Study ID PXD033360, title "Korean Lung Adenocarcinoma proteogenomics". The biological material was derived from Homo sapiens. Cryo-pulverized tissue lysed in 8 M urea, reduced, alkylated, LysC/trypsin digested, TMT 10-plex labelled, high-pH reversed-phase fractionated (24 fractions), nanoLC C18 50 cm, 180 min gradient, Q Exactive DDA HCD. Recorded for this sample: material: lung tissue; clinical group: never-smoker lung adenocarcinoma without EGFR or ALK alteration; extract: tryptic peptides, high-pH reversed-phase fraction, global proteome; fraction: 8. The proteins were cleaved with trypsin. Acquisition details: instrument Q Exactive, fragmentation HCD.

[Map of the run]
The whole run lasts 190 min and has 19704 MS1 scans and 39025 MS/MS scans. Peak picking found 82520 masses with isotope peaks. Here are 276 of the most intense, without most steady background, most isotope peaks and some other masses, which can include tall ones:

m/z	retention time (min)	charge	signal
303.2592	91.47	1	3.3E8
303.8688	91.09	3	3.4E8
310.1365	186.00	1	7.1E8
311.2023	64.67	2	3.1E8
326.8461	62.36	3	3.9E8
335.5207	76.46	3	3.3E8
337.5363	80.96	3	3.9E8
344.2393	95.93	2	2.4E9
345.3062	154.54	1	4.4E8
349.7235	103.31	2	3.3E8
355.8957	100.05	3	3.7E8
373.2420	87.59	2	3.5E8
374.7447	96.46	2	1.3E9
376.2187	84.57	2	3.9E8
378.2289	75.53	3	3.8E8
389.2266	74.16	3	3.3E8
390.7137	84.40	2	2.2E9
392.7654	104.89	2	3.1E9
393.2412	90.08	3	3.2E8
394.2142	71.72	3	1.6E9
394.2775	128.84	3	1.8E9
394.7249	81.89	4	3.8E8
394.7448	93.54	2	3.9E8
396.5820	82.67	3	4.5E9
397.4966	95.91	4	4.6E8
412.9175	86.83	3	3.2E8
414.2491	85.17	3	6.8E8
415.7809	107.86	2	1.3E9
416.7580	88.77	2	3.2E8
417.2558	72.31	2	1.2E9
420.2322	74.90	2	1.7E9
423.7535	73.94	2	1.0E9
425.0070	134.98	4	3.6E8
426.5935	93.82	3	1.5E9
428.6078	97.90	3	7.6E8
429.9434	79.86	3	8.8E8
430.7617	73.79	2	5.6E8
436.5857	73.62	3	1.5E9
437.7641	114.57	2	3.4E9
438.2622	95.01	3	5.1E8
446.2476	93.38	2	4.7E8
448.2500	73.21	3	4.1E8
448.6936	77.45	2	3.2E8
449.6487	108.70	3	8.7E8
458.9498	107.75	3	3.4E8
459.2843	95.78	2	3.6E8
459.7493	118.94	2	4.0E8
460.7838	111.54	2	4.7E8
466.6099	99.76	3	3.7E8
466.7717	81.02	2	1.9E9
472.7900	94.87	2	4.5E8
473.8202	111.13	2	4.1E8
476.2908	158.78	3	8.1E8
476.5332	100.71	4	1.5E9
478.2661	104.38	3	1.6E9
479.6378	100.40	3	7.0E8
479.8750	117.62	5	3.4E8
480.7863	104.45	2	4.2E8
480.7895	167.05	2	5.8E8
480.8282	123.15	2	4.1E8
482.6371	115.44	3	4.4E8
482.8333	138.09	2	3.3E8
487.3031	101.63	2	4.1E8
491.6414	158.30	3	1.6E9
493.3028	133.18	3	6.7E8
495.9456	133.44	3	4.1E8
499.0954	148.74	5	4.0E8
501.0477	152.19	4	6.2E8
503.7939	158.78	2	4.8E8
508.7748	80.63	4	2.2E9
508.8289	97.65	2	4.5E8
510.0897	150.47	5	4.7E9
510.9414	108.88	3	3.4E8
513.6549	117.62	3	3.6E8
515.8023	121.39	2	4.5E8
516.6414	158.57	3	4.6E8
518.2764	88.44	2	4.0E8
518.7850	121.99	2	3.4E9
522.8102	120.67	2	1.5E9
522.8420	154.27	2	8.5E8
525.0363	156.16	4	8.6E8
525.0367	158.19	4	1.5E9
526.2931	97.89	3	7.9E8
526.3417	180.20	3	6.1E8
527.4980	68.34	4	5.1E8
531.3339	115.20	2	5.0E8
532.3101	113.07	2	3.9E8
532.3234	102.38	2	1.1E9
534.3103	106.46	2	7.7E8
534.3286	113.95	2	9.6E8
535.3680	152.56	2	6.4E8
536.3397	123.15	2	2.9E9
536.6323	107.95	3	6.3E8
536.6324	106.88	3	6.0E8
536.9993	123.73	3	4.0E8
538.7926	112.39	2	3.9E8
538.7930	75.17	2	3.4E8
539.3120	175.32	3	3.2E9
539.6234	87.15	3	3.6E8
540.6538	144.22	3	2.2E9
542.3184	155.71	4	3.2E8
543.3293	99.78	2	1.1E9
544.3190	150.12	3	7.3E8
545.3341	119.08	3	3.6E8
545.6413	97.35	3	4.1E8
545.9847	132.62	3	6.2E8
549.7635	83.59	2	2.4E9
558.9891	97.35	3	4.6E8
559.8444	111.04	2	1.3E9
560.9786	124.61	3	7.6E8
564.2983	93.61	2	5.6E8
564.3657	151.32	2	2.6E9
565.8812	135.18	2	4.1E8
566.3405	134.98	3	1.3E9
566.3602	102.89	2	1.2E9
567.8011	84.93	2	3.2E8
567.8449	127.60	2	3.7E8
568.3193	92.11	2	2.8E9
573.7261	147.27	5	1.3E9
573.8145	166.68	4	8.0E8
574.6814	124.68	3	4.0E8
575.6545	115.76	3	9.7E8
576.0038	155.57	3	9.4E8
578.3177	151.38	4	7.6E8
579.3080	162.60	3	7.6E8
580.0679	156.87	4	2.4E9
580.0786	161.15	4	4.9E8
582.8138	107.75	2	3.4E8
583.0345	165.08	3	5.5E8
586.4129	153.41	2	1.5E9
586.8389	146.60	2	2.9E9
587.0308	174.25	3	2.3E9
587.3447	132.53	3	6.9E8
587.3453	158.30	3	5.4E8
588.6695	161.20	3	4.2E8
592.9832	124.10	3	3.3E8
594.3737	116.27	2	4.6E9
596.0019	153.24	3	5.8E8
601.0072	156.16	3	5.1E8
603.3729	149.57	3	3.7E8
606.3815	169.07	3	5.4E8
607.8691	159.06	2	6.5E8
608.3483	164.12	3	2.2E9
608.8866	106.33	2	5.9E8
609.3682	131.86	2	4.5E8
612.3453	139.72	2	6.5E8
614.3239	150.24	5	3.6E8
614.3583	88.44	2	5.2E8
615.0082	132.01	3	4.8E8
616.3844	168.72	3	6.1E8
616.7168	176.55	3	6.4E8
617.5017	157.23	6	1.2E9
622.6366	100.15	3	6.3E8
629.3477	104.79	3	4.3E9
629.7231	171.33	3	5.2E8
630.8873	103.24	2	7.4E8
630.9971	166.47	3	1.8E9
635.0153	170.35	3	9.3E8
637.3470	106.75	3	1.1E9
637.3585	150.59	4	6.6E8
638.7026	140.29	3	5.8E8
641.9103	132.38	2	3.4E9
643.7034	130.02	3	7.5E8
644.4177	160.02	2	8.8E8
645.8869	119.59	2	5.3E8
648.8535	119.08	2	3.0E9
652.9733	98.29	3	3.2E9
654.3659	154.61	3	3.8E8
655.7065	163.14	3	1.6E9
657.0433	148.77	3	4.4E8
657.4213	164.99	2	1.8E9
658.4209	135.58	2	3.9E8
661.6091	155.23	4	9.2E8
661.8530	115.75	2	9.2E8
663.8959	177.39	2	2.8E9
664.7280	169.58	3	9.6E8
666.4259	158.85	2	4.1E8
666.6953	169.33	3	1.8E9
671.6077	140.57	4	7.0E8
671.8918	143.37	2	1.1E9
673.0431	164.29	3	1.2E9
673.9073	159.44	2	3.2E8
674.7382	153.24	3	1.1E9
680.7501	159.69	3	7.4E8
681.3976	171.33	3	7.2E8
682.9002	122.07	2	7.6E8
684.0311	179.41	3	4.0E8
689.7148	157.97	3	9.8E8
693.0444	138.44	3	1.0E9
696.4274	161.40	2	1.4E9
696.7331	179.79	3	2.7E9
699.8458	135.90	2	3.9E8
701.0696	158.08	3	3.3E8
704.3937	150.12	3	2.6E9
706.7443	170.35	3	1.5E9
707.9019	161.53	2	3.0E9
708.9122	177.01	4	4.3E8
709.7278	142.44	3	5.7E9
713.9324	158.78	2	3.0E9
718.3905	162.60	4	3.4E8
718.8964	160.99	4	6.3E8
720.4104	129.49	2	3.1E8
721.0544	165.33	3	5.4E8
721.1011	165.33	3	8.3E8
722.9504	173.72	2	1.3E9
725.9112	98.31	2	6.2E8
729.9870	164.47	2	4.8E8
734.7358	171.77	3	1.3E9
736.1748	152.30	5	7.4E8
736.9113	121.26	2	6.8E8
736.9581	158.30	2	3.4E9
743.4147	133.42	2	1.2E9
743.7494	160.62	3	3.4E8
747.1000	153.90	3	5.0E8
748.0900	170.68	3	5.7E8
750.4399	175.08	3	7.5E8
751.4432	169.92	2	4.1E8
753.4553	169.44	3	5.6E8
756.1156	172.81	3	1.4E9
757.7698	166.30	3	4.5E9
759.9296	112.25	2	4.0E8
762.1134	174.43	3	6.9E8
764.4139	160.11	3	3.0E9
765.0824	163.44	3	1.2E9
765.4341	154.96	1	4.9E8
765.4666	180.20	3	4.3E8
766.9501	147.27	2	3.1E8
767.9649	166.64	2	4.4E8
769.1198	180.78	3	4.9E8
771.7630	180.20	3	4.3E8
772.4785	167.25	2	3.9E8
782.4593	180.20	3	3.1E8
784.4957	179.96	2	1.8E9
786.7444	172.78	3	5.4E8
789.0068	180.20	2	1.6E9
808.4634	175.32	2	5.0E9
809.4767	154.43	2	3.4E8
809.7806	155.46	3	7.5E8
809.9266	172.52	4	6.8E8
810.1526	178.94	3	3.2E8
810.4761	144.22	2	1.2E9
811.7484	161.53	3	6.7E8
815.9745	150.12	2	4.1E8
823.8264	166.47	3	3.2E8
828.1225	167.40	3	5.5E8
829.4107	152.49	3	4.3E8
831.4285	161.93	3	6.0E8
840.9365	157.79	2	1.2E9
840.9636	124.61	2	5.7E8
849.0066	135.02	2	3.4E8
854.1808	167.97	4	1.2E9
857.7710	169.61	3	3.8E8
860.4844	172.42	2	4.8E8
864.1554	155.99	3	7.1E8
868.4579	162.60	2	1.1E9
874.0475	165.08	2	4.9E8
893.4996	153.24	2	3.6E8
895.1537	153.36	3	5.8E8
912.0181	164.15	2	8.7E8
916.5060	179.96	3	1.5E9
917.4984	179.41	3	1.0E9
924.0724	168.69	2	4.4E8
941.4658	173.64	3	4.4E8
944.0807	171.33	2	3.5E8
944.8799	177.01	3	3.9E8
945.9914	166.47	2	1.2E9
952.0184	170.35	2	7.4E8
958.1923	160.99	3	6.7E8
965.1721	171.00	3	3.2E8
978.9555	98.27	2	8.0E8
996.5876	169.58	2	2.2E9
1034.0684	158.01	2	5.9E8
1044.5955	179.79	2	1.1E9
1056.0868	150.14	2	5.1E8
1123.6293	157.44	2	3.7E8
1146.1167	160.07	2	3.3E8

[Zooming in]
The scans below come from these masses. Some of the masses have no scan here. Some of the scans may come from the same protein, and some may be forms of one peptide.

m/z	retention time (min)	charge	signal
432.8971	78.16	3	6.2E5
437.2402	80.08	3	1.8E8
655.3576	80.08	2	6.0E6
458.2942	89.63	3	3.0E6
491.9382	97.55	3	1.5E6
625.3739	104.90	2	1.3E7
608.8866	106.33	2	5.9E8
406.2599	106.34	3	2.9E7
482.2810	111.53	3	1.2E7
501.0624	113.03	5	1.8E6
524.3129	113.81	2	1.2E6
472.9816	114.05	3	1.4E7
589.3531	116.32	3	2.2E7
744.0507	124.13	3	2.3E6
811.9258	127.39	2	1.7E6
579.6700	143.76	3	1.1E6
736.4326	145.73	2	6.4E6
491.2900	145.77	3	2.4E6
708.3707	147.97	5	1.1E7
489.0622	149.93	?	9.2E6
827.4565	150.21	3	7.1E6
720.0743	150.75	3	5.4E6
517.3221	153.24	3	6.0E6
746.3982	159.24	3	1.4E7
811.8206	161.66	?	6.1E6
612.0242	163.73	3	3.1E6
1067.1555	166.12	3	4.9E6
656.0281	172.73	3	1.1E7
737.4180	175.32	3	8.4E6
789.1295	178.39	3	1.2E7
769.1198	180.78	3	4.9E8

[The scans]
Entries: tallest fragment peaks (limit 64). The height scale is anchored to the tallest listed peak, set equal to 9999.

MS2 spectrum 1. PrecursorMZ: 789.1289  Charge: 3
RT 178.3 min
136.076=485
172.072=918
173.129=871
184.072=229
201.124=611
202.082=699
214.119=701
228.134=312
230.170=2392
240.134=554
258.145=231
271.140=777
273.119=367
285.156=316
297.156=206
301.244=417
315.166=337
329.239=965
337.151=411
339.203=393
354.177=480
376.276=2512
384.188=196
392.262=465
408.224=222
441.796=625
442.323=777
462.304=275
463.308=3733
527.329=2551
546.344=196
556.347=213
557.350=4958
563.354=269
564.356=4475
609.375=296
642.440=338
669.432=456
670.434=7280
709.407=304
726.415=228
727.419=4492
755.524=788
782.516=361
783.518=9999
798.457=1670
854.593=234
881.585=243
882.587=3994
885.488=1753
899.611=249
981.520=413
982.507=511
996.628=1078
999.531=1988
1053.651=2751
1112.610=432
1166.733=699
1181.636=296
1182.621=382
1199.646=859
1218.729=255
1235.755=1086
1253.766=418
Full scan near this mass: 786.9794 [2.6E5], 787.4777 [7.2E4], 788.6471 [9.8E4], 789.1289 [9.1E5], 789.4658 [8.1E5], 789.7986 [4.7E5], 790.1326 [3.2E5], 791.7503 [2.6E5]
Proposed peptide: (tmt)-VLDLIVNGISINSAYTSK(tmt) (confident, 99%)
Source protein: Plasma membrane calcium-transporting ATPase 4 (ATP2B4, P23634)
Peak labels: 783.518 (b5), 670.434 (b4), 557.350 (b3), 727.419 (y4), 564.356 (y3), 882.587 (b6), 463.308 (y2), 1053.651 (b8), 376.276 (y1), 230.170 (whole tag), 999.531 (y7), 885.488 (y6), 798.457 (y5), 1235.755 (b10-18), 996.628 (b7), 329.239 (b1), 172.072 (NG internal), 173.129 (IS-28 internal), 1199.646 (y9), 755.524 (a5), 271.140 (VNG internal), 442.323 (b2), 214.119 (VN internal), 202.082 (NS internal), 1166.733 (b9), 201.124 (IS internal), 240.134 (GIS-18 internal), 982.507 (y7-17), 136.076 (immonium Y), 1112.610 (y8), 1253.766 (b10), 301.244 (a1), 981.520 (y7-18), 1182.621 (y9-17), 273.119 (NSA internal), 642.440 (a4), 315.166 (SIN internal), 285.156 (NGI internal), 228.134 (IN internal), 709.407 (y4-18), 1181.636 (y9-18), 854.593 (a6), 258.145 (GIS internal), 184.072 (NS-18 internal), 297.156 (SIN-18 internal), 546.344 (y3-18)

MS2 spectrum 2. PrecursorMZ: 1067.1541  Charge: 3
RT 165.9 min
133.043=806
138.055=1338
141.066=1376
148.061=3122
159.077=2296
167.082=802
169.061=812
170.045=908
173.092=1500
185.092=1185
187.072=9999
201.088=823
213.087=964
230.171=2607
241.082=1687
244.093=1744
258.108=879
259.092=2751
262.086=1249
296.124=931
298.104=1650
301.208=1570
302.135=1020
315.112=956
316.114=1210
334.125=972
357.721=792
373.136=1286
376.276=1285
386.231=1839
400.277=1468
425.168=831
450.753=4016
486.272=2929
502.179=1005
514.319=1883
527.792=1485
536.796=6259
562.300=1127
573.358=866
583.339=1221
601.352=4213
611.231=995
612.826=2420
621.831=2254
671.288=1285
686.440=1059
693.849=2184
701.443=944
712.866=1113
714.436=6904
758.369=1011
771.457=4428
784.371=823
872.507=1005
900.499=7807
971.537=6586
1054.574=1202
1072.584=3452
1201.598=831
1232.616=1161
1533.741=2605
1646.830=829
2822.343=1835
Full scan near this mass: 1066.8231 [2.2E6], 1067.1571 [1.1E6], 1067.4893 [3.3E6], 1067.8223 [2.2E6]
Proposed peptide: (tmt)-AVNSLGEATC(cam)TAELIVETM(ox)EEGEGEGEE (confident, 99%)
Source protein: Myosin light chain kinase, smooth muscle (MYLK, Q15746)
Peak labels: 187.072 (GE internal), 900.499 (b7), 714.436 (b5), 971.537 (b8), 771.457 (b6), 601.352 (b4), 1072.584 (b9), 148.061 (y1), 259.092 (y2-18), 230.171 (whole tag), 1533.741 (b13), 159.077 (GE-28 internal), 514.319 (b3), 244.093 (GEG internal), 301.208 (b1), 173.092 (AT internal), 400.277 (b2), 373.136 (EGEG internal), 262.086 (TC(cam) internal), 583.339 (b4-18), 316.114 (y3-18), 1054.574 (b9-18), 1232.616 (b10), 686.440 (a5), 302.135 (EAT internal), 502.179 (y5-18), 872.507 (a7), 334.125 (y3), 258.108 (GEA internal), 573.358 (a4), 1646.830 (b14), 201.088 (EA internal), 169.061 (GE-18 internal), 133.043 (immonium C(cam))

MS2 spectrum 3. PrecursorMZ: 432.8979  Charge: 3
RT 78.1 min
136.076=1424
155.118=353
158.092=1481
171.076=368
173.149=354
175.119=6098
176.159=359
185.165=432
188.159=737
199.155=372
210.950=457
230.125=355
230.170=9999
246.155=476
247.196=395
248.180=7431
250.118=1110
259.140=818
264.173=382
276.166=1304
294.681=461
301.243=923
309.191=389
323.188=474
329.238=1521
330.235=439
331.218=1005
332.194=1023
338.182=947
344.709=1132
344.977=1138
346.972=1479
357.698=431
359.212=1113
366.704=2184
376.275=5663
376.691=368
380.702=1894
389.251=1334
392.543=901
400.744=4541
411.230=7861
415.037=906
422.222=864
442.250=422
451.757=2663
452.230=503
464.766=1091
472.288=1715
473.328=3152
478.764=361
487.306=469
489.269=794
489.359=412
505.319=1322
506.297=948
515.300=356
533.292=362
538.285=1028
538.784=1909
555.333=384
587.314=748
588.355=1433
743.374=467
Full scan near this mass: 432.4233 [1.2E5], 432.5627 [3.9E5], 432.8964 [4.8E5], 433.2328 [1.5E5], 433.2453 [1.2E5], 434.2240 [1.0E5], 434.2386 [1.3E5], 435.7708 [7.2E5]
Proposed peptide: (tmt)-VC(cam)RDM(ox)ITR selected as M+1 (confident, 99%)
Source protein: Polyadenylate-binding protein 1 (PABPC1, P11940) (or a close relative)
Peak labels: 230.170 (whole tag), 411.230 (p-64^3), 175.119 (y1), 380.702 (b4^2), 472.288 (y4-64), 329.238 (b1), 158.092 (y1-17), 389.251 (y3), 276.166 (y2), 301.243 (a1), 259.140 (y2-17), 489.269 (b2), 587.314 (y5-64), 323.188 (b3^2), 743.374 (b4-17)

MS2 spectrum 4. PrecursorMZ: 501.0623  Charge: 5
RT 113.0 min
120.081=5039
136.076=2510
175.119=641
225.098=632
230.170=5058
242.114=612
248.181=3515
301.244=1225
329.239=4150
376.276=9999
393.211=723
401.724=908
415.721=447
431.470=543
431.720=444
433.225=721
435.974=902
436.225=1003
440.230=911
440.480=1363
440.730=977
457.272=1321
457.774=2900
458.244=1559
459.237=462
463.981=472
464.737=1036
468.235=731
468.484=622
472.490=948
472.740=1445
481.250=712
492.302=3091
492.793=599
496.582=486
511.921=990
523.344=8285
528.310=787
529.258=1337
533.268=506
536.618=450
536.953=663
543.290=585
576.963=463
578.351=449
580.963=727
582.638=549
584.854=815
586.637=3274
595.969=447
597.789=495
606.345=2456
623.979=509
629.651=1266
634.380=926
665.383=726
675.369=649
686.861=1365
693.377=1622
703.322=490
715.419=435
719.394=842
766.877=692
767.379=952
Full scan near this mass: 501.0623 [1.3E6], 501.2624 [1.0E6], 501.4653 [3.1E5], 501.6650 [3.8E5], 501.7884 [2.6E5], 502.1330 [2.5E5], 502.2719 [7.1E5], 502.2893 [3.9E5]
Proposed peptide: (tmt)-VYNSHSLRADC(cam)LM(ox)GEFK(tmt) (fairly confident, 90%)
Source protein: Myoferlin (MYOF, Q9NZM1)
Peak labels: 376.276 (y1), 523.344 (y2), 230.170 (whole tag), 120.081 (immonium F), 329.239 (b1), 492.302 (b2), 136.076 (immonium Y), 606.345 (b3), 693.377 (b4), 458.244 (b10^3), 686.861 (b10^2), 301.244 (a1), 767.379 (b11^2+i), 634.380 (y3-18), 665.383 (a4), 766.877 (b11^2), 675.369 (b4-18), 225.098 (SH internal), 459.237 (b6^2), 578.351 (a3), 415.721 (b5^2)

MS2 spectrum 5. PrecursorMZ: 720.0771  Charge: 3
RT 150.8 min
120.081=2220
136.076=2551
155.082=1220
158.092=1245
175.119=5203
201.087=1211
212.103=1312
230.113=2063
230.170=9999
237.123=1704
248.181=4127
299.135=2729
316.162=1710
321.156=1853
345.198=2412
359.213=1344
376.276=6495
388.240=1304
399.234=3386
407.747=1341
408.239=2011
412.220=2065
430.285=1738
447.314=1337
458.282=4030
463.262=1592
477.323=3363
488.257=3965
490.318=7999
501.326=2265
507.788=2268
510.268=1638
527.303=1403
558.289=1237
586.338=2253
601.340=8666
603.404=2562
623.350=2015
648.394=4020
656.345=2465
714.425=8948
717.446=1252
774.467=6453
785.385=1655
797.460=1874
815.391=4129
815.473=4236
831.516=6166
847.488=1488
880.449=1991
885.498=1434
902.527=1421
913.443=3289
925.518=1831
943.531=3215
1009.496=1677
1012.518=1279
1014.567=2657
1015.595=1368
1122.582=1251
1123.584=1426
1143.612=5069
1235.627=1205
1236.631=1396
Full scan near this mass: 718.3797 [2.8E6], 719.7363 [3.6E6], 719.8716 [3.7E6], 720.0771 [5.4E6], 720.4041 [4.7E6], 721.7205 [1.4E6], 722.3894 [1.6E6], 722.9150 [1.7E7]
Proposed peptide: (tmt)-EELLTQAEIQGNINK(tmt) (confident, 99%)
Source protein: Ras GTPase-activating-like protein IQGAP1 (IQGAP1, P46940) (or a close relative)
Peak labels: 230.170 (whole tag), 714.425 (b4), 601.340 (b3), 490.318 (y2), 376.276 (y1), 774.467 (y5), 1143.612 (b8), 815.473 (b5), 488.257 (b2), 943.531 (b6), 1014.567 (b7), 603.404 (y3), 797.460 (b5-18), 925.518 (b6-18), 885.498 (y6-17), 902.527 (y6), 359.213 (b1), 717.446 (y4)

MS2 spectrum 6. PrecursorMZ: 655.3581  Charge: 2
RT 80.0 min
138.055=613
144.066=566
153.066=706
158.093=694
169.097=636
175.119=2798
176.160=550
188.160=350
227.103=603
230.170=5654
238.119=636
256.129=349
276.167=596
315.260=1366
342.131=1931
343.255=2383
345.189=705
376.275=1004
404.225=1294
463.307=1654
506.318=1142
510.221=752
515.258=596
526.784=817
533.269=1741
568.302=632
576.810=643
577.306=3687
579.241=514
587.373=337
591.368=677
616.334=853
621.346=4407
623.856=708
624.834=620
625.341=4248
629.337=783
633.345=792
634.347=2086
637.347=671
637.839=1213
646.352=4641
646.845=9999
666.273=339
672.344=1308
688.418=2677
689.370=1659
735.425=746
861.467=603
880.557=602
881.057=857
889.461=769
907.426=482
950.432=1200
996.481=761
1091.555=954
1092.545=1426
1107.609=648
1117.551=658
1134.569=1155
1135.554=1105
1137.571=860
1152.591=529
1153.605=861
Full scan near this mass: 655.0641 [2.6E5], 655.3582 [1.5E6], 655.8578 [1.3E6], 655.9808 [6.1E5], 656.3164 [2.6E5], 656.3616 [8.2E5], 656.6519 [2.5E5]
Proposed peptide: (tmt)-IYDREQTR (confident, 99%)
Source protein: Ras GTPase-activating-like protein IQGAP1 (IQGAP1, P46940)
Peak labels: 646.845 (p-17^2), 230.170 (whole tag), 646.352 (p-18^2), 621.346 (b3), 175.119 (y1), 343.255 (b1), 533.269 (y4), 689.370 (y5), 315.260 (a1), 672.344 (y5-17), 404.225 (y3), 950.432 (y7-17), 506.318 (b2), 889.461 (b5-17), 345.189 (y5^2), 158.093 (y1-17), 568.302 (b7^2), 276.167 (y2), 515.258 (y4-18)

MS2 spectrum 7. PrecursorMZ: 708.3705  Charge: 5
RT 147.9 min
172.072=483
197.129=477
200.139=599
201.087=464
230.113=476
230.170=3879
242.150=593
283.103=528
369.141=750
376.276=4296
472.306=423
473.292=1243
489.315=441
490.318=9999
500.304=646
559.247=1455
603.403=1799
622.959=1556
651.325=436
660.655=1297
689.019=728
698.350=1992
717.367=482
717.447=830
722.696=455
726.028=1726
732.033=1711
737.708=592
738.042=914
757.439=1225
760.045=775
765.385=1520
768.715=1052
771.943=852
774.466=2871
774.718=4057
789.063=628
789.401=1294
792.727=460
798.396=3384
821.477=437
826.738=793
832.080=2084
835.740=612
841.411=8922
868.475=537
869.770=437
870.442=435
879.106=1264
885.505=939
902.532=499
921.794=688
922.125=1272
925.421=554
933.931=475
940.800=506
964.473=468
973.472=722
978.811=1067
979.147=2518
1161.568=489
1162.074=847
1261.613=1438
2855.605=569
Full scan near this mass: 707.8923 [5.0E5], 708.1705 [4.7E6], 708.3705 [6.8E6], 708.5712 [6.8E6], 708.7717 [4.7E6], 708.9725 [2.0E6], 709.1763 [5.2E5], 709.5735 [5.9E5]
Proposed peptide: (tmt)-TENSERERDVYEELLTQAEIQGNINK(tmt) selected as M+1 (confident, 99%)
Source protein: Ras GTPase-activating-like protein IQGAP1 (IQGAP1, P46940)
Peak labels: 490.318 (y2), 841.411 (b19^3), 376.276 (y1), 774.718 (b17^3), 230.170 (whole tag), 798.396 (b18^3), 774.466 (y5), 979.147 (b23^3+i), 698.350 (b15^3), 603.403 (y3), 732.033 (b16^3), 622.959 (b13^3), 1261.613 (b19^2), 660.655 (b14^3), 922.125 (b21^3+i), 879.106 (b20^3), 473.292 (y2-17), 757.439 (y5-17), 978.811 (b23^3), 885.505 (y6-17), 1162.074 (b17^2+i), 717.447 (y4), 921.794 (b21^3), 242.150 (IQ internal), 925.421 (b13-17^2), 940.800 (b22^3), 902.532 (y6), 1161.568 (b17^2), 172.072 (GN internal), 230.113 (TQ internal), 933.931 (b13^2), 201.087 (AE internal), 472.306 (y2-18)

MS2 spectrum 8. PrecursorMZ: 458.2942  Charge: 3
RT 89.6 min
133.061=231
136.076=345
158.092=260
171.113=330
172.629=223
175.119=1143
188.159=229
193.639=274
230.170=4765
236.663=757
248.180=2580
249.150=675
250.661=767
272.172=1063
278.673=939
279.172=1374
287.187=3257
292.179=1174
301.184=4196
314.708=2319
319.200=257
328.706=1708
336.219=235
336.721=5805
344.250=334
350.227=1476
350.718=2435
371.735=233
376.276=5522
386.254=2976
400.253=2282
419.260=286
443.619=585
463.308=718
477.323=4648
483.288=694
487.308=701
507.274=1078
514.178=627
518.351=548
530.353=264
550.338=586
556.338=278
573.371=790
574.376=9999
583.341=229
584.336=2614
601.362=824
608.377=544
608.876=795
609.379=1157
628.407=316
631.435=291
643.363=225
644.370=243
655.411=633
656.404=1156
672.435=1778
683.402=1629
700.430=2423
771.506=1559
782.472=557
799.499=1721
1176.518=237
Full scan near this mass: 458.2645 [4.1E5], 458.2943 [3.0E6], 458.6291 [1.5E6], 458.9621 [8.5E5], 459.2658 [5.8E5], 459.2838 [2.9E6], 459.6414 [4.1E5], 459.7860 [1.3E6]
Proposed peptide: (tmt)-RNTVVPTK(tmt) (confident, 99%)
Source protein: Endoplasmic reticulum chaperone BiP (HSPA5, P11021)
Peak labels: 574.376 (y3), 376.276 (y1), 230.170 (whole tag), 477.323 (y2), 301.184 (b3^2), 584.336 (b3-17), 350.718 (b4^2), 700.430 (b4), 400.253 (b5^2), 672.435 (a4), 799.499 (b5), 683.402 (b4-17), 771.506 (a5), 292.179 (b3-18^2), 601.362 (b3), 573.371 (a3), 250.661 (b2^2), 483.288 (b2-17), 782.472 (b5-17), 193.639 (b1^2)

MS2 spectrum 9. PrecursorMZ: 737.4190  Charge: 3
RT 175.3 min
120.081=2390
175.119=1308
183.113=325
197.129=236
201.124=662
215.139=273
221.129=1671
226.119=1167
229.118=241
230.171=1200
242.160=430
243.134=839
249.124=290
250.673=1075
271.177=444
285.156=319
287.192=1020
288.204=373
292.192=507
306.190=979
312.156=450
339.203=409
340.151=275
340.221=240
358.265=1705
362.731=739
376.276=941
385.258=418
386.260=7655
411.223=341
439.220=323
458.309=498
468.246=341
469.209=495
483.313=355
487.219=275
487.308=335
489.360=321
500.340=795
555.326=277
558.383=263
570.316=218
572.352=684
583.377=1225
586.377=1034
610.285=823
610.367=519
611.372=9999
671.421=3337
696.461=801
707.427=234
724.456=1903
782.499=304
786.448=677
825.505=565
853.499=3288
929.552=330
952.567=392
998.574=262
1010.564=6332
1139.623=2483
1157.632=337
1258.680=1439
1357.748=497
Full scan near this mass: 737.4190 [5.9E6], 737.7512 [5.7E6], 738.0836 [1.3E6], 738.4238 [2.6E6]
Proposed peptide: (tmt)-GVPQIEVTFE(-h2o)IDVNGILR (fairly confident, 85%)
Source protein: Endoplasmic reticulum chaperone BiP (HSPA5, P11021)
Peak labels: 611.372 (b4), 386.260 (b2), 1010.564 (y9), 671.421 (y6), 853.499 (b6), 1139.623 (y10-18), 120.081 (immonium F), 724.456 (b5), 358.265 (a2), 221.129 (TF-28 internal), 1258.680 (y11), 175.119 (y1), 583.377 (a4), 230.171 (whole tag), 226.119 (PQ internal), 287.192 (b1), 243.134 (IE internal), 696.461 (a5), 572.352 (y5), 786.448 (y7), 201.124 (VT internal), 825.505 (a6), 458.309 (y4), 1357.748 (y12), 271.177 (y2-17), 339.203 (PQI internal), 952.567 (b7), 288.204 (y2), 483.313 (b3), 468.246 (PQIE internal), 1157.632 (y10), 183.113 (VT-18 internal), 439.220 (E(-h2o)IDV internal), 285.156 (NGI internal), 249.124 (TF internal), 555.326 (y5-17), 487.219 (FE(-h2o)ID internal), 340.151 (E(-h2o)ID internal), 215.139 (IE-28 internal), 229.118 (EV internal), 197.129 (VP internal), 707.427 (b5-17), 570.316 (y10-18^2)

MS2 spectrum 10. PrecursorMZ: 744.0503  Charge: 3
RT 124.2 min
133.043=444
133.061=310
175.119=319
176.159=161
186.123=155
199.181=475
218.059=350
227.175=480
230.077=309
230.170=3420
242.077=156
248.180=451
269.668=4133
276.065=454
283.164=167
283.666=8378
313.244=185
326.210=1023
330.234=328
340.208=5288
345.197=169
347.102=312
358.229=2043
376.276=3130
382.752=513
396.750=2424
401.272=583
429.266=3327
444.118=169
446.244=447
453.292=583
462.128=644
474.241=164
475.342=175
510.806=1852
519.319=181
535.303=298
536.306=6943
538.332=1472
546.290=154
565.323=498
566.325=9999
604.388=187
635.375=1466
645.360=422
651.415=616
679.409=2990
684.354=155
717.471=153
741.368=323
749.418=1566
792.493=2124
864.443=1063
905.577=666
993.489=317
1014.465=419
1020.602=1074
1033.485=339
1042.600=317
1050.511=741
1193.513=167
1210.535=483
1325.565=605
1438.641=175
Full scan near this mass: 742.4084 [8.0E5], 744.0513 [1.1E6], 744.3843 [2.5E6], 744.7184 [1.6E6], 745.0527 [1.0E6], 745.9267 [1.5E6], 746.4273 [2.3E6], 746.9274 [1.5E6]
Proposed peptide: (tmt)-QAHILLDC(cam)GEDNVC(cam)K(tmt) (confident, 99%)
Source protein: Integrin alpha-V (ITGAV, P06756)
Peak labels: 566.325 (b3), 283.666 (b3^2), 536.306 (y2), 340.208 (b4^2), 230.170 (whole tag), 429.266 (b2), 376.276 (y1), 679.409 (b4), 396.750 (b5^2), 792.493 (b5), 358.229 (b1), 510.806 (b7^2), 749.418 (y4), 538.332 (a3), 635.375 (y3), 1020.602 (b7), 864.443 (y5), 1050.511 (y7), 905.577 (b6), 462.128 (DC(cam)GE internal), 651.415 (a4), 1325.565 (y9), 453.292 (b6^2), 401.272 (a2), 1210.535 (y8), 227.175 (IL internal), 199.181 (IL-28 internal), 276.065 (DC(cam) internal), 133.043 (immonium C(cam)), 218.059 (C(cam)G internal), 1033.485 (y7-17), 330.234 (a1), 741.368 (b11^2), 993.489 (y6), 347.102 (C(cam)GE internal), 230.077 (DN internal), 1438.641 (y10), 1193.513 (y8-17)

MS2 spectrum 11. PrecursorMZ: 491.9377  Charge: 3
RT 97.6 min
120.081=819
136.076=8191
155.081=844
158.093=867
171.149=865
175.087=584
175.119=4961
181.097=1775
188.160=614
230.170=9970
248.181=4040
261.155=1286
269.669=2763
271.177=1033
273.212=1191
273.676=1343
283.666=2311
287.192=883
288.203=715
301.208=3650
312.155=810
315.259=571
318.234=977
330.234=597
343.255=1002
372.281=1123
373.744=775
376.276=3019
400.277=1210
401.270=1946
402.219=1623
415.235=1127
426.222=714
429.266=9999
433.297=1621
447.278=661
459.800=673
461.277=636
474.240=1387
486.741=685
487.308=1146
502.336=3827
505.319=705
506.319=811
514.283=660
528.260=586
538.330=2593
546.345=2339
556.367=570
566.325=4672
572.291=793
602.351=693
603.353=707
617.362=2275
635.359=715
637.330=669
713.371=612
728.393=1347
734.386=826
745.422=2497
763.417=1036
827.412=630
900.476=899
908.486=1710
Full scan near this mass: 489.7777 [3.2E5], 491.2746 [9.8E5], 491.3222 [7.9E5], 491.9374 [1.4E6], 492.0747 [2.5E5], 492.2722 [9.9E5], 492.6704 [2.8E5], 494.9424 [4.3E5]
Proposed peptide: (tmt)-AQHYQDTLIR (confident, 99%)
Source protein: Ras GTPase-activating-like protein IQGAP1 (IQGAP1, P46940)
Peak labels: 429.266 (b2), 230.170 (whole tag), 136.076 (immonium Y), 175.119 (y1), 566.325 (b3), 502.336 (y4), 301.208 (b1), 538.330 (a3), 745.422 (y6), 283.666 (b3^2), 617.362 (y5), 401.270 (a2), 908.486 (y7), 728.393 (y6-17), 273.212 (a1), 271.177 (y2-17), 158.093 (y1-17), 288.203 (y2), 486.741 (b6^2), 528.260 (b7-18^2)

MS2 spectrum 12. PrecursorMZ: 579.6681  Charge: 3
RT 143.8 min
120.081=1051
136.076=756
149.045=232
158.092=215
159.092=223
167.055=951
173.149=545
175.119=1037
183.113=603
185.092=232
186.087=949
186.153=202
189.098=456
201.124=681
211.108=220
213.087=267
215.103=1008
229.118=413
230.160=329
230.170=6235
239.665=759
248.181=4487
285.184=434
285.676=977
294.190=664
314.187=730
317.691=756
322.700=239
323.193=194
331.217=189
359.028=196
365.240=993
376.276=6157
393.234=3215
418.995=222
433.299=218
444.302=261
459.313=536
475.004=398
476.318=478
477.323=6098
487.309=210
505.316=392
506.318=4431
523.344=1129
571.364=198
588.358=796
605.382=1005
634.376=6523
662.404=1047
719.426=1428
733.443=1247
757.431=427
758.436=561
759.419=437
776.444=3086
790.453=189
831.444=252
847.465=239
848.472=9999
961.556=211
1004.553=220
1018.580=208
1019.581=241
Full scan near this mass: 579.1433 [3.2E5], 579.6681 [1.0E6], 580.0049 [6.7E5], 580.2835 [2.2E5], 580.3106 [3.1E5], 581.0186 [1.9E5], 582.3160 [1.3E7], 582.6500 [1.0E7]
Proposed peptide: (tmt)-YIQVDIGGGQTK(tmt) (confident, 99%)
Source protein: Endoplasmic reticulum chaperone BiP (HSPA5, P11021)
Peak labels: 848.472 (b5), 634.376 (b3), 230.170 (whole tag), 376.276 (y1), 477.323 (y2), 506.318 (b2), 393.234 (b1), 776.444 (y6), 719.426 (y5), 733.443 (b4), 662.404 (y4), 215.103 (VD internal), 605.382 (y3), 365.240 (a1), 186.087 (GQ internal), 588.358 (y3-17), 136.076 (immonium Y), 201.124 (DI-28 internal), 294.190 (y3-18^2), 758.436 (y6-18), 459.313 (y2-18), 759.419 (y6-17), 229.118 (DI internal), 230.160 (y2-18^2), 831.444 (b5-17), 1019.581 (b7+i), 322.700 (y4-18^2), 1004.553 (y8), 158.092 (GQ-28 internal), 961.556 (b6), 1018.580 (b7), 323.193 (y4-17^2)

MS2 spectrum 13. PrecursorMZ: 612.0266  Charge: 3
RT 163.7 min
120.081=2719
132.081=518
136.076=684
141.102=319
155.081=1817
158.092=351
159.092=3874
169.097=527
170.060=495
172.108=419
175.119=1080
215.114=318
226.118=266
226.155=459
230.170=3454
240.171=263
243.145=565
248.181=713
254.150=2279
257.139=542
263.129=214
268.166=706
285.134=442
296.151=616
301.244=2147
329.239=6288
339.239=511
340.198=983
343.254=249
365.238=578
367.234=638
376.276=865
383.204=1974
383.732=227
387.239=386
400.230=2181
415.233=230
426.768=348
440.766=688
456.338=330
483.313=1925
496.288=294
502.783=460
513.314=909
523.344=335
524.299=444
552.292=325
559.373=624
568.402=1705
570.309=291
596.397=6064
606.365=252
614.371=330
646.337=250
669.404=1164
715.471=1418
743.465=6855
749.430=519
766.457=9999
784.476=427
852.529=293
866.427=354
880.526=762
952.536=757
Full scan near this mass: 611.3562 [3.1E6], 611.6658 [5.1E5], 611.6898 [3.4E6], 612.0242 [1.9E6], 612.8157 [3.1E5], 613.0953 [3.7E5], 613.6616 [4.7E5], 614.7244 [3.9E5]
Proposed peptide: (tmt)-VPGIFHWPGVLPAGR selected as M+2 (confident, 99%)
Source protein: Arylsulfatase D (ARSD, P51689)
Peak labels: 766.457 (y8), 743.465 (b5), 329.239 (b1), 596.397 (b4), 159.092 (immonium W), 230.170 (whole tag), 120.081 (immonium F), 254.150 (PGV internal), 400.230 (y4), 301.244 (a1), 383.204 (y4-17), 483.313 (b3), 155.081 (PG internal), 568.402 (a4), 715.471 (a5), 669.404 (y7), 175.119 (y1), 513.314 (y5), 880.526 (b6), 952.536 (y9), 268.166 (PGI internal), 440.766 (b6^2), 367.234 (PGVL internal), 257.139 (FH-28 internal), 169.097 (PA internal), 749.430 (y8-17), 285.134 (FH internal), 158.092 (y1-17), 552.292 (PGIFH internal), 141.102 (PA-28 internal), 215.114 (y2-17), 496.288 (y5-17), 852.529 (a6), 226.118 (PAG internal), 415.233 (PGIF internal), 383.732 (y8^2)

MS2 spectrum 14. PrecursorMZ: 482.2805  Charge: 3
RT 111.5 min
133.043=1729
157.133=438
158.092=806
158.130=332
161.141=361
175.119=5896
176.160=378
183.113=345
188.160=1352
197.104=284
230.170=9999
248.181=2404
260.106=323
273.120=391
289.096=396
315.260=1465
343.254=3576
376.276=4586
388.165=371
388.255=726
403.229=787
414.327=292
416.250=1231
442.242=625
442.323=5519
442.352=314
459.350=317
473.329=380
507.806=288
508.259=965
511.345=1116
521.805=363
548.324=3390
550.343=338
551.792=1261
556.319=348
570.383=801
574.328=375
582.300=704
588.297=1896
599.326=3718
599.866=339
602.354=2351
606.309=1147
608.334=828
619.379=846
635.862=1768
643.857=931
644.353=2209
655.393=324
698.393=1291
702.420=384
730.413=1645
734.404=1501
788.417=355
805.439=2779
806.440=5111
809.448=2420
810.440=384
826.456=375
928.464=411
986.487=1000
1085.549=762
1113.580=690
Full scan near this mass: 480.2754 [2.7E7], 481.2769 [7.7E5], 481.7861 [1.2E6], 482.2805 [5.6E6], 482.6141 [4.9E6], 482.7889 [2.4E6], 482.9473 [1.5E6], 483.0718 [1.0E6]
Proposed peptide: (tmt)-IVC(cam)QVGRLDR (confident, 99%)
Source protein: Integrin alpha-V (ITGAV, P06756)
Peak labels: 230.170 (whole tag), 175.119 (y1), 442.323 (b2), 599.326 (y5-17), 343.254 (b1), 602.354 (b3), 635.862 (b9^2), 133.043 (immonium C(cam)), 730.413 (b4), 315.260 (a1), 698.393 (y6-17), 551.792 (y9^2), 986.487 (y8-17), 158.092 (y1-17), 403.229 (y3), 1085.549 (y9-17), 442.242 (GRLD internal), 273.120 (y2-17), 702.420 (a4), 826.456 (y7-17), 388.165 (VC(cam)Q internal), 521.805 (b7^2), 414.327 (a2)

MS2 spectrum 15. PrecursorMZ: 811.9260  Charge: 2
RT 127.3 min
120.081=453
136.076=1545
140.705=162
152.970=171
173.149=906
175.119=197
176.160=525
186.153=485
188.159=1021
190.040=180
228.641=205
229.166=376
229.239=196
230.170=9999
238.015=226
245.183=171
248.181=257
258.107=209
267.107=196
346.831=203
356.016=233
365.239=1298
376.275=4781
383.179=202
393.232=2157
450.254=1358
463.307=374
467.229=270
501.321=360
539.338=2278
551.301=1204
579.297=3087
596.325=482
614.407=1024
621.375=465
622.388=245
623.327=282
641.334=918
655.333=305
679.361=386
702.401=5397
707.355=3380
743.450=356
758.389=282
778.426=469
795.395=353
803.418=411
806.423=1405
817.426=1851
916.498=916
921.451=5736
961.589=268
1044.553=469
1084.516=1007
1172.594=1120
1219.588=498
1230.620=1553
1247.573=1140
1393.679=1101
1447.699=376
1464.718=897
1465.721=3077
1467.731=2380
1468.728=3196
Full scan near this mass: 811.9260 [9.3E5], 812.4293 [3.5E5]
Proposed peptide: (tmt)-YGEQVDYYK(tmt) (confident, 99%)
Source protein: Ras GTPase-activating-like protein IQGAP1 (IQGAP1, P46940)
Peak labels: 230.170 (whole tag), 921.451 (b6), 702.401 (y3), 376.275 (y1), 707.355 (b4), 579.297 (b3), 539.338 (y2), 393.232 (b1), 817.426 (y4), 1230.620 (y8), 136.076 (immonium Y), 806.423 (b5), 450.254 (b2), 365.239 (a1), 551.301 (a3), 1247.573 (b8), 1084.516 (b7), 916.498 (y5), 1219.588 (a8), 778.426 (a5), 1044.553 (y6), 803.418 (p-17^2), 679.361 (a4), 258.107 (EQ internal)

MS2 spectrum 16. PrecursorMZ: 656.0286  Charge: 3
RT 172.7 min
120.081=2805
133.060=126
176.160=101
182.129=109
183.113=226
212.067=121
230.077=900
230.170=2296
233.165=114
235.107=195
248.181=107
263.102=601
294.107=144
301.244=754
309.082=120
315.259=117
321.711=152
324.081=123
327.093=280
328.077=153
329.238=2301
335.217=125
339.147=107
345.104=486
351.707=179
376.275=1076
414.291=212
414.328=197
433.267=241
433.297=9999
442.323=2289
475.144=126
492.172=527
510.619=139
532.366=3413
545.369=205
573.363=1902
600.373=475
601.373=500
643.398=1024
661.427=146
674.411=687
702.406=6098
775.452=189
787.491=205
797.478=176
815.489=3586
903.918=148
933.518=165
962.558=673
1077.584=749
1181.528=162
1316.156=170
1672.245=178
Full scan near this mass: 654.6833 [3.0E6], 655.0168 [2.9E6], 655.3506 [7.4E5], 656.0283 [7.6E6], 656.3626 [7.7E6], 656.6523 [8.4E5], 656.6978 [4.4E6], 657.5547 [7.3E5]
Proposed peptide: (tmt)-VIMELFDNDQVGK(tmt) (confident, 99%)
Source protein: Myoferlin (MYOF, Q9NZM1)
Peak labels: 433.297 (y2), 702.406 (b4), 815.489 (b5), 532.366 (y3), 120.081 (immonium F), 329.238 (b1), 230.170 (whole tag), 442.323 (b2), 573.363 (b3), 376.275 (y1), 643.398 (y4-17), 230.077 (DN internal), 301.244 (a1), 1077.584 (b7), 674.411 (a4), 962.558 (b6), 263.102 (FD internal), 492.172 (FDND internal), 345.104 (DND internal), 545.369 (a3), 787.491 (a5), 414.328 (a2), 235.107 (FD-28 internal), 775.452 (y5), 797.478 (b5-18)

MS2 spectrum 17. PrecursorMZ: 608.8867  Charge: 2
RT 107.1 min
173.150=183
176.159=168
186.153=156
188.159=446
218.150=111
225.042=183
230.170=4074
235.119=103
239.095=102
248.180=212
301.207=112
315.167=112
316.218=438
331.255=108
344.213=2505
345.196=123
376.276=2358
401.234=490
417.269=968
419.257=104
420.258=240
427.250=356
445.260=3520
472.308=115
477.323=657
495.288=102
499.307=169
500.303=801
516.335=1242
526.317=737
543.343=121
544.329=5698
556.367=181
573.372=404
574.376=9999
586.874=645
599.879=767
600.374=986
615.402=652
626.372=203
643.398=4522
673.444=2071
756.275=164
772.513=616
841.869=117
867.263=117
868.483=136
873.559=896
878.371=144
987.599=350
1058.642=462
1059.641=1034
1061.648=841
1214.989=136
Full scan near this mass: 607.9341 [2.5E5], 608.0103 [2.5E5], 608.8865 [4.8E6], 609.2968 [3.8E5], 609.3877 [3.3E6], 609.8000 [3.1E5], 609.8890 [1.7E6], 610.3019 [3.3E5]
Against scan 8, this peptide measures about 156.10 Da lighter. Shared peaks include scan 8's y1, y2 and y3. Moved by the same mass: scan 8's b3 to 445.260 (b2 here), b4 to 544.329 (b3 here), b5 to 643.398 (b4 here).
Proposed peptide: (tmt)-NTVVPTK(tmt) (confident, 99%)
Source protein: Endoplasmic reticulum chaperone BiP (HSPA5, P11021)
Peak labels: 574.376 (y3), 544.329 (b3), 643.398 (b4), 230.170 (whole tag), 445.260 (b2), 344.213 (b1), 376.276 (y1), 673.444 (y4), 516.335 (a3), 600.374 (p-17^2), 417.269 (a2), 873.559 (y6), 599.879 (p-18^2), 526.317 (b3-18), 477.323 (y2), 615.402 (a4), 772.513 (y5), 316.218 (a1), 427.250 (b2-18), 626.372 (b4-17), 556.367 (y3-18)

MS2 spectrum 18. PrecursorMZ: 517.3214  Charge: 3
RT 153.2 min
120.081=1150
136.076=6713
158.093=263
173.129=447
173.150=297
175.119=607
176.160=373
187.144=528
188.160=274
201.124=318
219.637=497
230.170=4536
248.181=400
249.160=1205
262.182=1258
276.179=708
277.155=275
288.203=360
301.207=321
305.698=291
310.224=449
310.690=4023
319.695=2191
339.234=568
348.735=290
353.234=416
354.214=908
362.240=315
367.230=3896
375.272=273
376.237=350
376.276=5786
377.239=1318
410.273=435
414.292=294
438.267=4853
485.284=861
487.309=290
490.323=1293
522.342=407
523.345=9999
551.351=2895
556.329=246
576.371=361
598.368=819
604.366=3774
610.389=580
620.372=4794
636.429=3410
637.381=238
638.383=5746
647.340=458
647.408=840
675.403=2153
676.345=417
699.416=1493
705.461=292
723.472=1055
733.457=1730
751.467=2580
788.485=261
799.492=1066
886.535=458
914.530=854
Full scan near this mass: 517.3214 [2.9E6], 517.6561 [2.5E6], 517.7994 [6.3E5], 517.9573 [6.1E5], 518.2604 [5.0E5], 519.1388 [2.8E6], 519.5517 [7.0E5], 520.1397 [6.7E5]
Proposed peptide: (tmt)-HALSLYLFK(tmt) (confident, 99%)
Source protein: Ras GTPase-activating-like protein IQGAP1 (IQGAP1, P46940) (or a close relative)
Peak labels: 523.345 (y2), 136.076 (immonium Y), 376.276 (y1), 638.383 (b4), 438.267 (b2), 620.372 (b4-18), 230.170 (whole tag), 310.690 (b4-18^2), 367.230 (b1), 636.429 (y3), 551.351 (b3), 751.467 (b5), 319.695 (b4^2), 733.457 (b5-18), 249.160 (LY-28 internal), 120.081 (immonium F), 799.492 (y4), 723.472 (a5), 914.530 (b6), 276.179 (b3^2), 610.389 (a4), 339.234 (a1), 219.637 (b2^2), 886.535 (a6), 173.129 (LS-28 internal), 410.273 (a2), 376.237 (b5^2), 201.124 (LS internal), 277.155 (LY internal)

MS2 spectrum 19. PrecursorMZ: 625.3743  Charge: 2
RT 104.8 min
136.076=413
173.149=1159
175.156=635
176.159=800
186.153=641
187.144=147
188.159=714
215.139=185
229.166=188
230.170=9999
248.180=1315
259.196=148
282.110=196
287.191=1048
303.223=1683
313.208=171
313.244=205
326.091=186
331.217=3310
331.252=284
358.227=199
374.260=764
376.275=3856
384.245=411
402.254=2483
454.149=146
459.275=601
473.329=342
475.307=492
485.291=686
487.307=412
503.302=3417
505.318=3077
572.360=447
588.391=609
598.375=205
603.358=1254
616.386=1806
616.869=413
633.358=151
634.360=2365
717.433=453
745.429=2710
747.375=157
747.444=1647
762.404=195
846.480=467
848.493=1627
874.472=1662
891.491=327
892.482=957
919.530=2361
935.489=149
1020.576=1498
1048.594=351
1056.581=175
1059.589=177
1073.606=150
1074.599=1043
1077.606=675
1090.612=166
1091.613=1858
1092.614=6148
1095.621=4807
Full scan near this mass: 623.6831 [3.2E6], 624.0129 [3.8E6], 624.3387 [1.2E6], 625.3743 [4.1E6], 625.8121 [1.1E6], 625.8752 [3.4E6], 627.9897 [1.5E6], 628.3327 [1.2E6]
Proposed peptide: (tmt)-TATLEEK(tmt) (confident, 99%)
Source protein: Large ribosomal subunit protein uL13 (RPL13A, P40429) (or a close relative)
Peak labels: 230.170 (whole tag), 376.275 (y1), 503.302 (b3), 331.217 (b1), 505.318 (y2), 745.429 (b5), 402.254 (b2), 634.360 (y3), 919.530 (y6), 616.386 (b4), 303.223 (a1), 874.472 (b6), 747.444 (y4), 848.493 (y5), 374.260 (a2), 485.291 (b3-18), 588.391 (a4), 475.307 (a3), 846.480 (a6), 717.433 (a5), 487.307 (y2-18), 384.245 (b2-18), 598.375 (b4-18), 215.139 (TL internal), 187.144 (TL-28 internal)

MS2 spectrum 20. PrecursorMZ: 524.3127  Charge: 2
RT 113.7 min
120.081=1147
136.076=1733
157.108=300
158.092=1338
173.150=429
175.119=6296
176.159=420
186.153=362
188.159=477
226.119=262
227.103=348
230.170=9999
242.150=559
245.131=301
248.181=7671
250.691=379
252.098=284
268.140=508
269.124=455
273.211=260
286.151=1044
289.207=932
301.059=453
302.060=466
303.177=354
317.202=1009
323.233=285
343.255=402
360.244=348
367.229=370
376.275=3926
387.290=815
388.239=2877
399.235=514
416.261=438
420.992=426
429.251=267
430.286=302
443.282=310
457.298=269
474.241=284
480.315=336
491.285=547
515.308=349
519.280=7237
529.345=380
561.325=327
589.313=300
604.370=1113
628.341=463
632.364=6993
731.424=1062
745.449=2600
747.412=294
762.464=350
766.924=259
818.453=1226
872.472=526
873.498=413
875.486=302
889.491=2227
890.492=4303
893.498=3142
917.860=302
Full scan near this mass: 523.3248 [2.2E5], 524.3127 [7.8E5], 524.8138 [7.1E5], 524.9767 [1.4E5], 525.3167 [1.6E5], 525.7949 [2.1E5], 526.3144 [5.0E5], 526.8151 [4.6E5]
Proposed peptide: (tmt)-SAMILQR (fairly confident, 85%) / (tmt)-SAMLLQR (doubtful, 10%)
Source protein: Exocyst complex component 5 (EXOC5, O00471) (or a close relative)
Peak labels (first sequence): 230.170 (whole tag), 519.280 (b3), 632.364 (b4), 175.119 (y1), 388.239 (b2), 745.449 (b5), 158.092 (y1-17), 604.370 (a4), 731.424 (y6), 286.151 (y2-17), 317.202 (b1), 289.207 (a1), 242.150 (LQ internal), 491.285 (a3), 399.235 (y3-17), 416.261 (y3), 873.498 (b6), 529.345 (y4), 303.177 (y2), 515.308 (p-18^2), 360.244 (a2), 245.131 (MI internal), 157.108 (y1-18), 429.251 (AMIL internal)

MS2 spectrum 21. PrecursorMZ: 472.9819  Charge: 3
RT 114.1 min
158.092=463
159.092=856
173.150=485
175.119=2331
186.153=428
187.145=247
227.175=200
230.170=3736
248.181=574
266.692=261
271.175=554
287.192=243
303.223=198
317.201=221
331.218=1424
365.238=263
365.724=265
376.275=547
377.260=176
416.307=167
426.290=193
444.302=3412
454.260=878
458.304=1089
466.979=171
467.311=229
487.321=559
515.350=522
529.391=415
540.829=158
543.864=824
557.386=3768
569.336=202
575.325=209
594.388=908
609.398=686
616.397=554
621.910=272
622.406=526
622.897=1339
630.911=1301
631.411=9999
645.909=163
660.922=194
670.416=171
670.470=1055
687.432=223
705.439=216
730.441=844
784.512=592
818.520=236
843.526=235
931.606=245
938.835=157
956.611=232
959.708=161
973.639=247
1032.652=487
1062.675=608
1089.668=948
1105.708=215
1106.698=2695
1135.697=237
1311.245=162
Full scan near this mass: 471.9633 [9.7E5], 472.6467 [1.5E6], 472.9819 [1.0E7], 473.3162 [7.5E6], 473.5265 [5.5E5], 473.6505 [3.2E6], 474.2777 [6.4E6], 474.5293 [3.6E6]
Proposed peptide: (tmt)-TILLNTK(tmt)R (confident, 99%)
Source protein: Ras GTPase-activating-like protein IQGAP1 (IQGAP1, P46940)
Peak labels: 557.386 (b3), 230.170 (whole tag), 444.302 (b2), 175.119 (y1), 331.218 (b1), 670.470 (b4), 730.441 (y4-17), 543.864 (y7^2), 784.512 (b5), 487.321 (y6^2), 616.397 (y3-17), 515.350 (y2-17), 158.092 (y1-17), 529.391 (a3), 621.910 (b7^2), 365.724 (y4-17^2), 266.692 (y2^2), 973.639 (y6), 843.526 (y5-17), 956.611 (y6-17), 467.311 (p-18^3+i), 303.223 (a1), 426.290 (b2-18), 466.979 (p-18^3), 416.307 (a2)

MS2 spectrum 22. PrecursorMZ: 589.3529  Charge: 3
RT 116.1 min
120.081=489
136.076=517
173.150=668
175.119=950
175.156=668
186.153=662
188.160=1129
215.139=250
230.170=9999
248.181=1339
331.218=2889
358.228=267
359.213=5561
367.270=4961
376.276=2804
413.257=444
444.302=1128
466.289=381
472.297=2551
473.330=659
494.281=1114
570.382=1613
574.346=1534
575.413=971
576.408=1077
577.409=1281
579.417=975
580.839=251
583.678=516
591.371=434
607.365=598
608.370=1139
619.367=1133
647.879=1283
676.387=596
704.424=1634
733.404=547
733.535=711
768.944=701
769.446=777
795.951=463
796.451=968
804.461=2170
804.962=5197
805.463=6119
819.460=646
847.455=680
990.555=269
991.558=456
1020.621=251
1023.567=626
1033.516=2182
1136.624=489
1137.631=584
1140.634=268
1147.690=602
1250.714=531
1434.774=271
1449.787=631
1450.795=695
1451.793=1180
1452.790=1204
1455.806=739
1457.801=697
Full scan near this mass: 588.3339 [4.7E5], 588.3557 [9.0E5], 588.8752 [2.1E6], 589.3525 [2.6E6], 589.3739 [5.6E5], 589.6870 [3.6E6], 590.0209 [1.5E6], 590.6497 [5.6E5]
Proposed peptide: (tmt)-EIFGGNADK(tmt)K(tmt) (confident, 99%)
Source protein: Myoferlin (MYOF, Q9NZM1)
Peak labels: 230.170 (whole tag), 359.213 (b1), 367.270 (y2^2), 331.218 (a1), 376.276 (y1), 472.297 (b2), 1033.516 (b8), 704.424 (y9^2), 574.346 (y7^2), 647.879 (y8^2), 619.367 (b3), 444.302 (a2), 733.535 (y2), 847.455 (b6), 819.460 (a6), 1147.690 (y7), 676.387 (b4), 733.404 (b5), 583.678 (p-17^3), 120.081 (immonium F), 591.371 (a3)

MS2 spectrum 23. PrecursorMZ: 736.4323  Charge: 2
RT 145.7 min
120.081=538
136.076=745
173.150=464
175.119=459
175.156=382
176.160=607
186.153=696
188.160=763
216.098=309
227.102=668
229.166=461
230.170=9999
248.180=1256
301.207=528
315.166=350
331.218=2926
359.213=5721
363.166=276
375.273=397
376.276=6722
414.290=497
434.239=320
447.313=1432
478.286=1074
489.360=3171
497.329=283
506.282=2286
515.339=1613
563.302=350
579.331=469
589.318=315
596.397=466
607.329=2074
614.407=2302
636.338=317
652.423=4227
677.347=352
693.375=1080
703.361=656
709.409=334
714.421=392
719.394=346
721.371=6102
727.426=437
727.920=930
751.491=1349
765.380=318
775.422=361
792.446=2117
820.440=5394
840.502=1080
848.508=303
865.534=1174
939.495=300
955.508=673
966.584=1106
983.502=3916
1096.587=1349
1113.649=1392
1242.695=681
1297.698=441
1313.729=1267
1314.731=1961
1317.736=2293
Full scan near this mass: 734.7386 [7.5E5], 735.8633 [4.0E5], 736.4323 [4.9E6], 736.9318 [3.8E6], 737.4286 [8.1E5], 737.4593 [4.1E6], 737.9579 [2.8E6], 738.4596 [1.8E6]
Proposed peptide: (tmt)-EFTNVYIK(tmt) (confident, 99%)
Source protein: Polyadenylate-binding protein 1 (PABPC1, P11940) (or a close relative)
Peak labels: 230.170 (whole tag), 376.276 (y1), 721.371 (b4), 359.213 (b1), 820.440 (b5), 652.423 (y3), 983.502 (b6), 489.360 (y2), 331.218 (a1), 506.282 (b2), 792.446 (a5), 607.329 (b3), 1113.649 (y7), 1096.587 (b7), 751.491 (y4), 865.534 (y5), 966.584 (y6), 693.375 (a4), 478.286 (a2), 727.920 (p-17^2), 136.076 (immonium Y), 955.508 (a6), 703.361 (b4-18), 120.081 (immonium F), 579.331 (a3), 727.426 (p-18^2), 315.166 (TNV internal), 589.318 (b3-18), 216.098 (TN internal), 848.508 (y5-17), 363.166 (FTN internal)

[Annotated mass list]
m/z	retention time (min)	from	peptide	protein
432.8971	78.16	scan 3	(tmt)-VC(cam)RDM(ox)ITR selected as M+1	PABPC1 (or a close relative)
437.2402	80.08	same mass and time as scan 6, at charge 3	(tmt)-IYDREQTR	IQGAP1
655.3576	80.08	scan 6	(tmt)-IYDREQTR	IQGAP1
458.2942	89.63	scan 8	(tmt)-RNTVVPTK(tmt)	HSPA5
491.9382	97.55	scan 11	(tmt)-AQHYQDTLIR	IQGAP1
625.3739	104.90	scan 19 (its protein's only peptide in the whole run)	(tmt)-TATLEEK(tmt)	RPL13A (or a close relative) (rests on one peptide)
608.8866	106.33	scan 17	(tmt)-NTVVPTK(tmt)	HSPA5
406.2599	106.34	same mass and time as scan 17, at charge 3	(tmt)-NTVVPTK(tmt)	HSPA5
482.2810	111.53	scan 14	(tmt)-IVC(cam)QVGRLDR	ITGAV
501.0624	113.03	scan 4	(tmt)-VYNSHSLRADC(cam)LM(ox)GEFK(tmt)	MYOF
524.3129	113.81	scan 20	(tmt)-SAMILQR	EXOC5 (or a close relative)
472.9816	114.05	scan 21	(tmt)-TILLNTK(tmt)R	IQGAP1
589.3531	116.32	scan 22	(tmt)-EIFGGNADK(tmt)K(tmt)	MYOF
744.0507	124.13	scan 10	(tmt)-QAHILLDC(cam)GEDNVC(cam)K(tmt)	ITGAV
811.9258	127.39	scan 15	(tmt)-YGEQVDYYK(tmt)	IQGAP1
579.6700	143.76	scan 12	(tmt)-YIQVDIGGGQTK(tmt)	HSPA5
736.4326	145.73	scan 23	(tmt)-EFTNVYIK(tmt)	PABPC1 (or a close relative)
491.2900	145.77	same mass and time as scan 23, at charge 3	(tmt)-EFTNVYIK(tmt)	PABPC1 (or a close relative)
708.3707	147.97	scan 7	(tmt)-TENSERERDVYEELLTQAEIQGNINK(tmt) selected as M+1	IQGAP1
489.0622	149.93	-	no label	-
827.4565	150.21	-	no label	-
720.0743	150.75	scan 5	(tmt)-EELLTQAEIQGNINK(tmt)	IQGAP1 (or a close relative)
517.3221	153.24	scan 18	(tmt)-HALSLYLFK(tmt)	IQGAP1 (or a close relative)
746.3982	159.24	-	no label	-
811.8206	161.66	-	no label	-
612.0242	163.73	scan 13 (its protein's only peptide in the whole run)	(tmt)-VPGIFHWPGVLPAGR selected as M+2	ARSD (rests on one peptide)
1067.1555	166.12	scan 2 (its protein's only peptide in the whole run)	(tmt)-AVNSLGEATC(cam)TAELIVETM(ox)EEGEGEGEE	MYLK (rests on one peptide)
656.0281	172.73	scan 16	(tmt)-VIMELFDNDQVGK(tmt)	MYOF
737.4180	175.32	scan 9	(tmt)-GVPQIEVTFE(-h2o)IDVNGILR	HSPA5
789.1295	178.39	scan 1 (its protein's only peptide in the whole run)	(tmt)-VLDLIVNGISINSAYTSK(tmt)	ATP2B4 (rests on one peptide)
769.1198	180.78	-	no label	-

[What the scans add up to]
- Scans 3 and 23: 2 peptides of Polyadenylate-binding protein 1 (PABPC1, P11940). These scans cover residues 42-49 and 189-196 of its 636 residues. Each could also come from a close relative.
- Scans 4, 16 and 22: 3 peptides of Myoferlin (MYOF, Q9NZM1). These scans cover residues 265-281, 383-392 and 1211-1223 of its 2061 residues.
- Scans 5, 6, 7, 11, 15, 18 and 21: 7 peptides of Ras GTPase-activating-like protein IQGAP1 (IQGAP1, P46940). These scans cover residues 95-102, 153-161, 277-302, 576-585, 1383-1390 and 1520-1528 of its 1657 residues. 2 of the peptides could also come from a close relative.
- Scans 8, 9, 12 and 17: 4 peptides of Endoplasmic reticulum chaperone BiP (HSPA5, P11021). These scans cover residues 127-138, 439-446 and 493-510 of its 654 residues.
- Scans 10 and 14: 2 peptides of Integrin alpha-V (ITGAV, P06756). These scans cover residues 619-633 and 912-921 of its 1048 residues.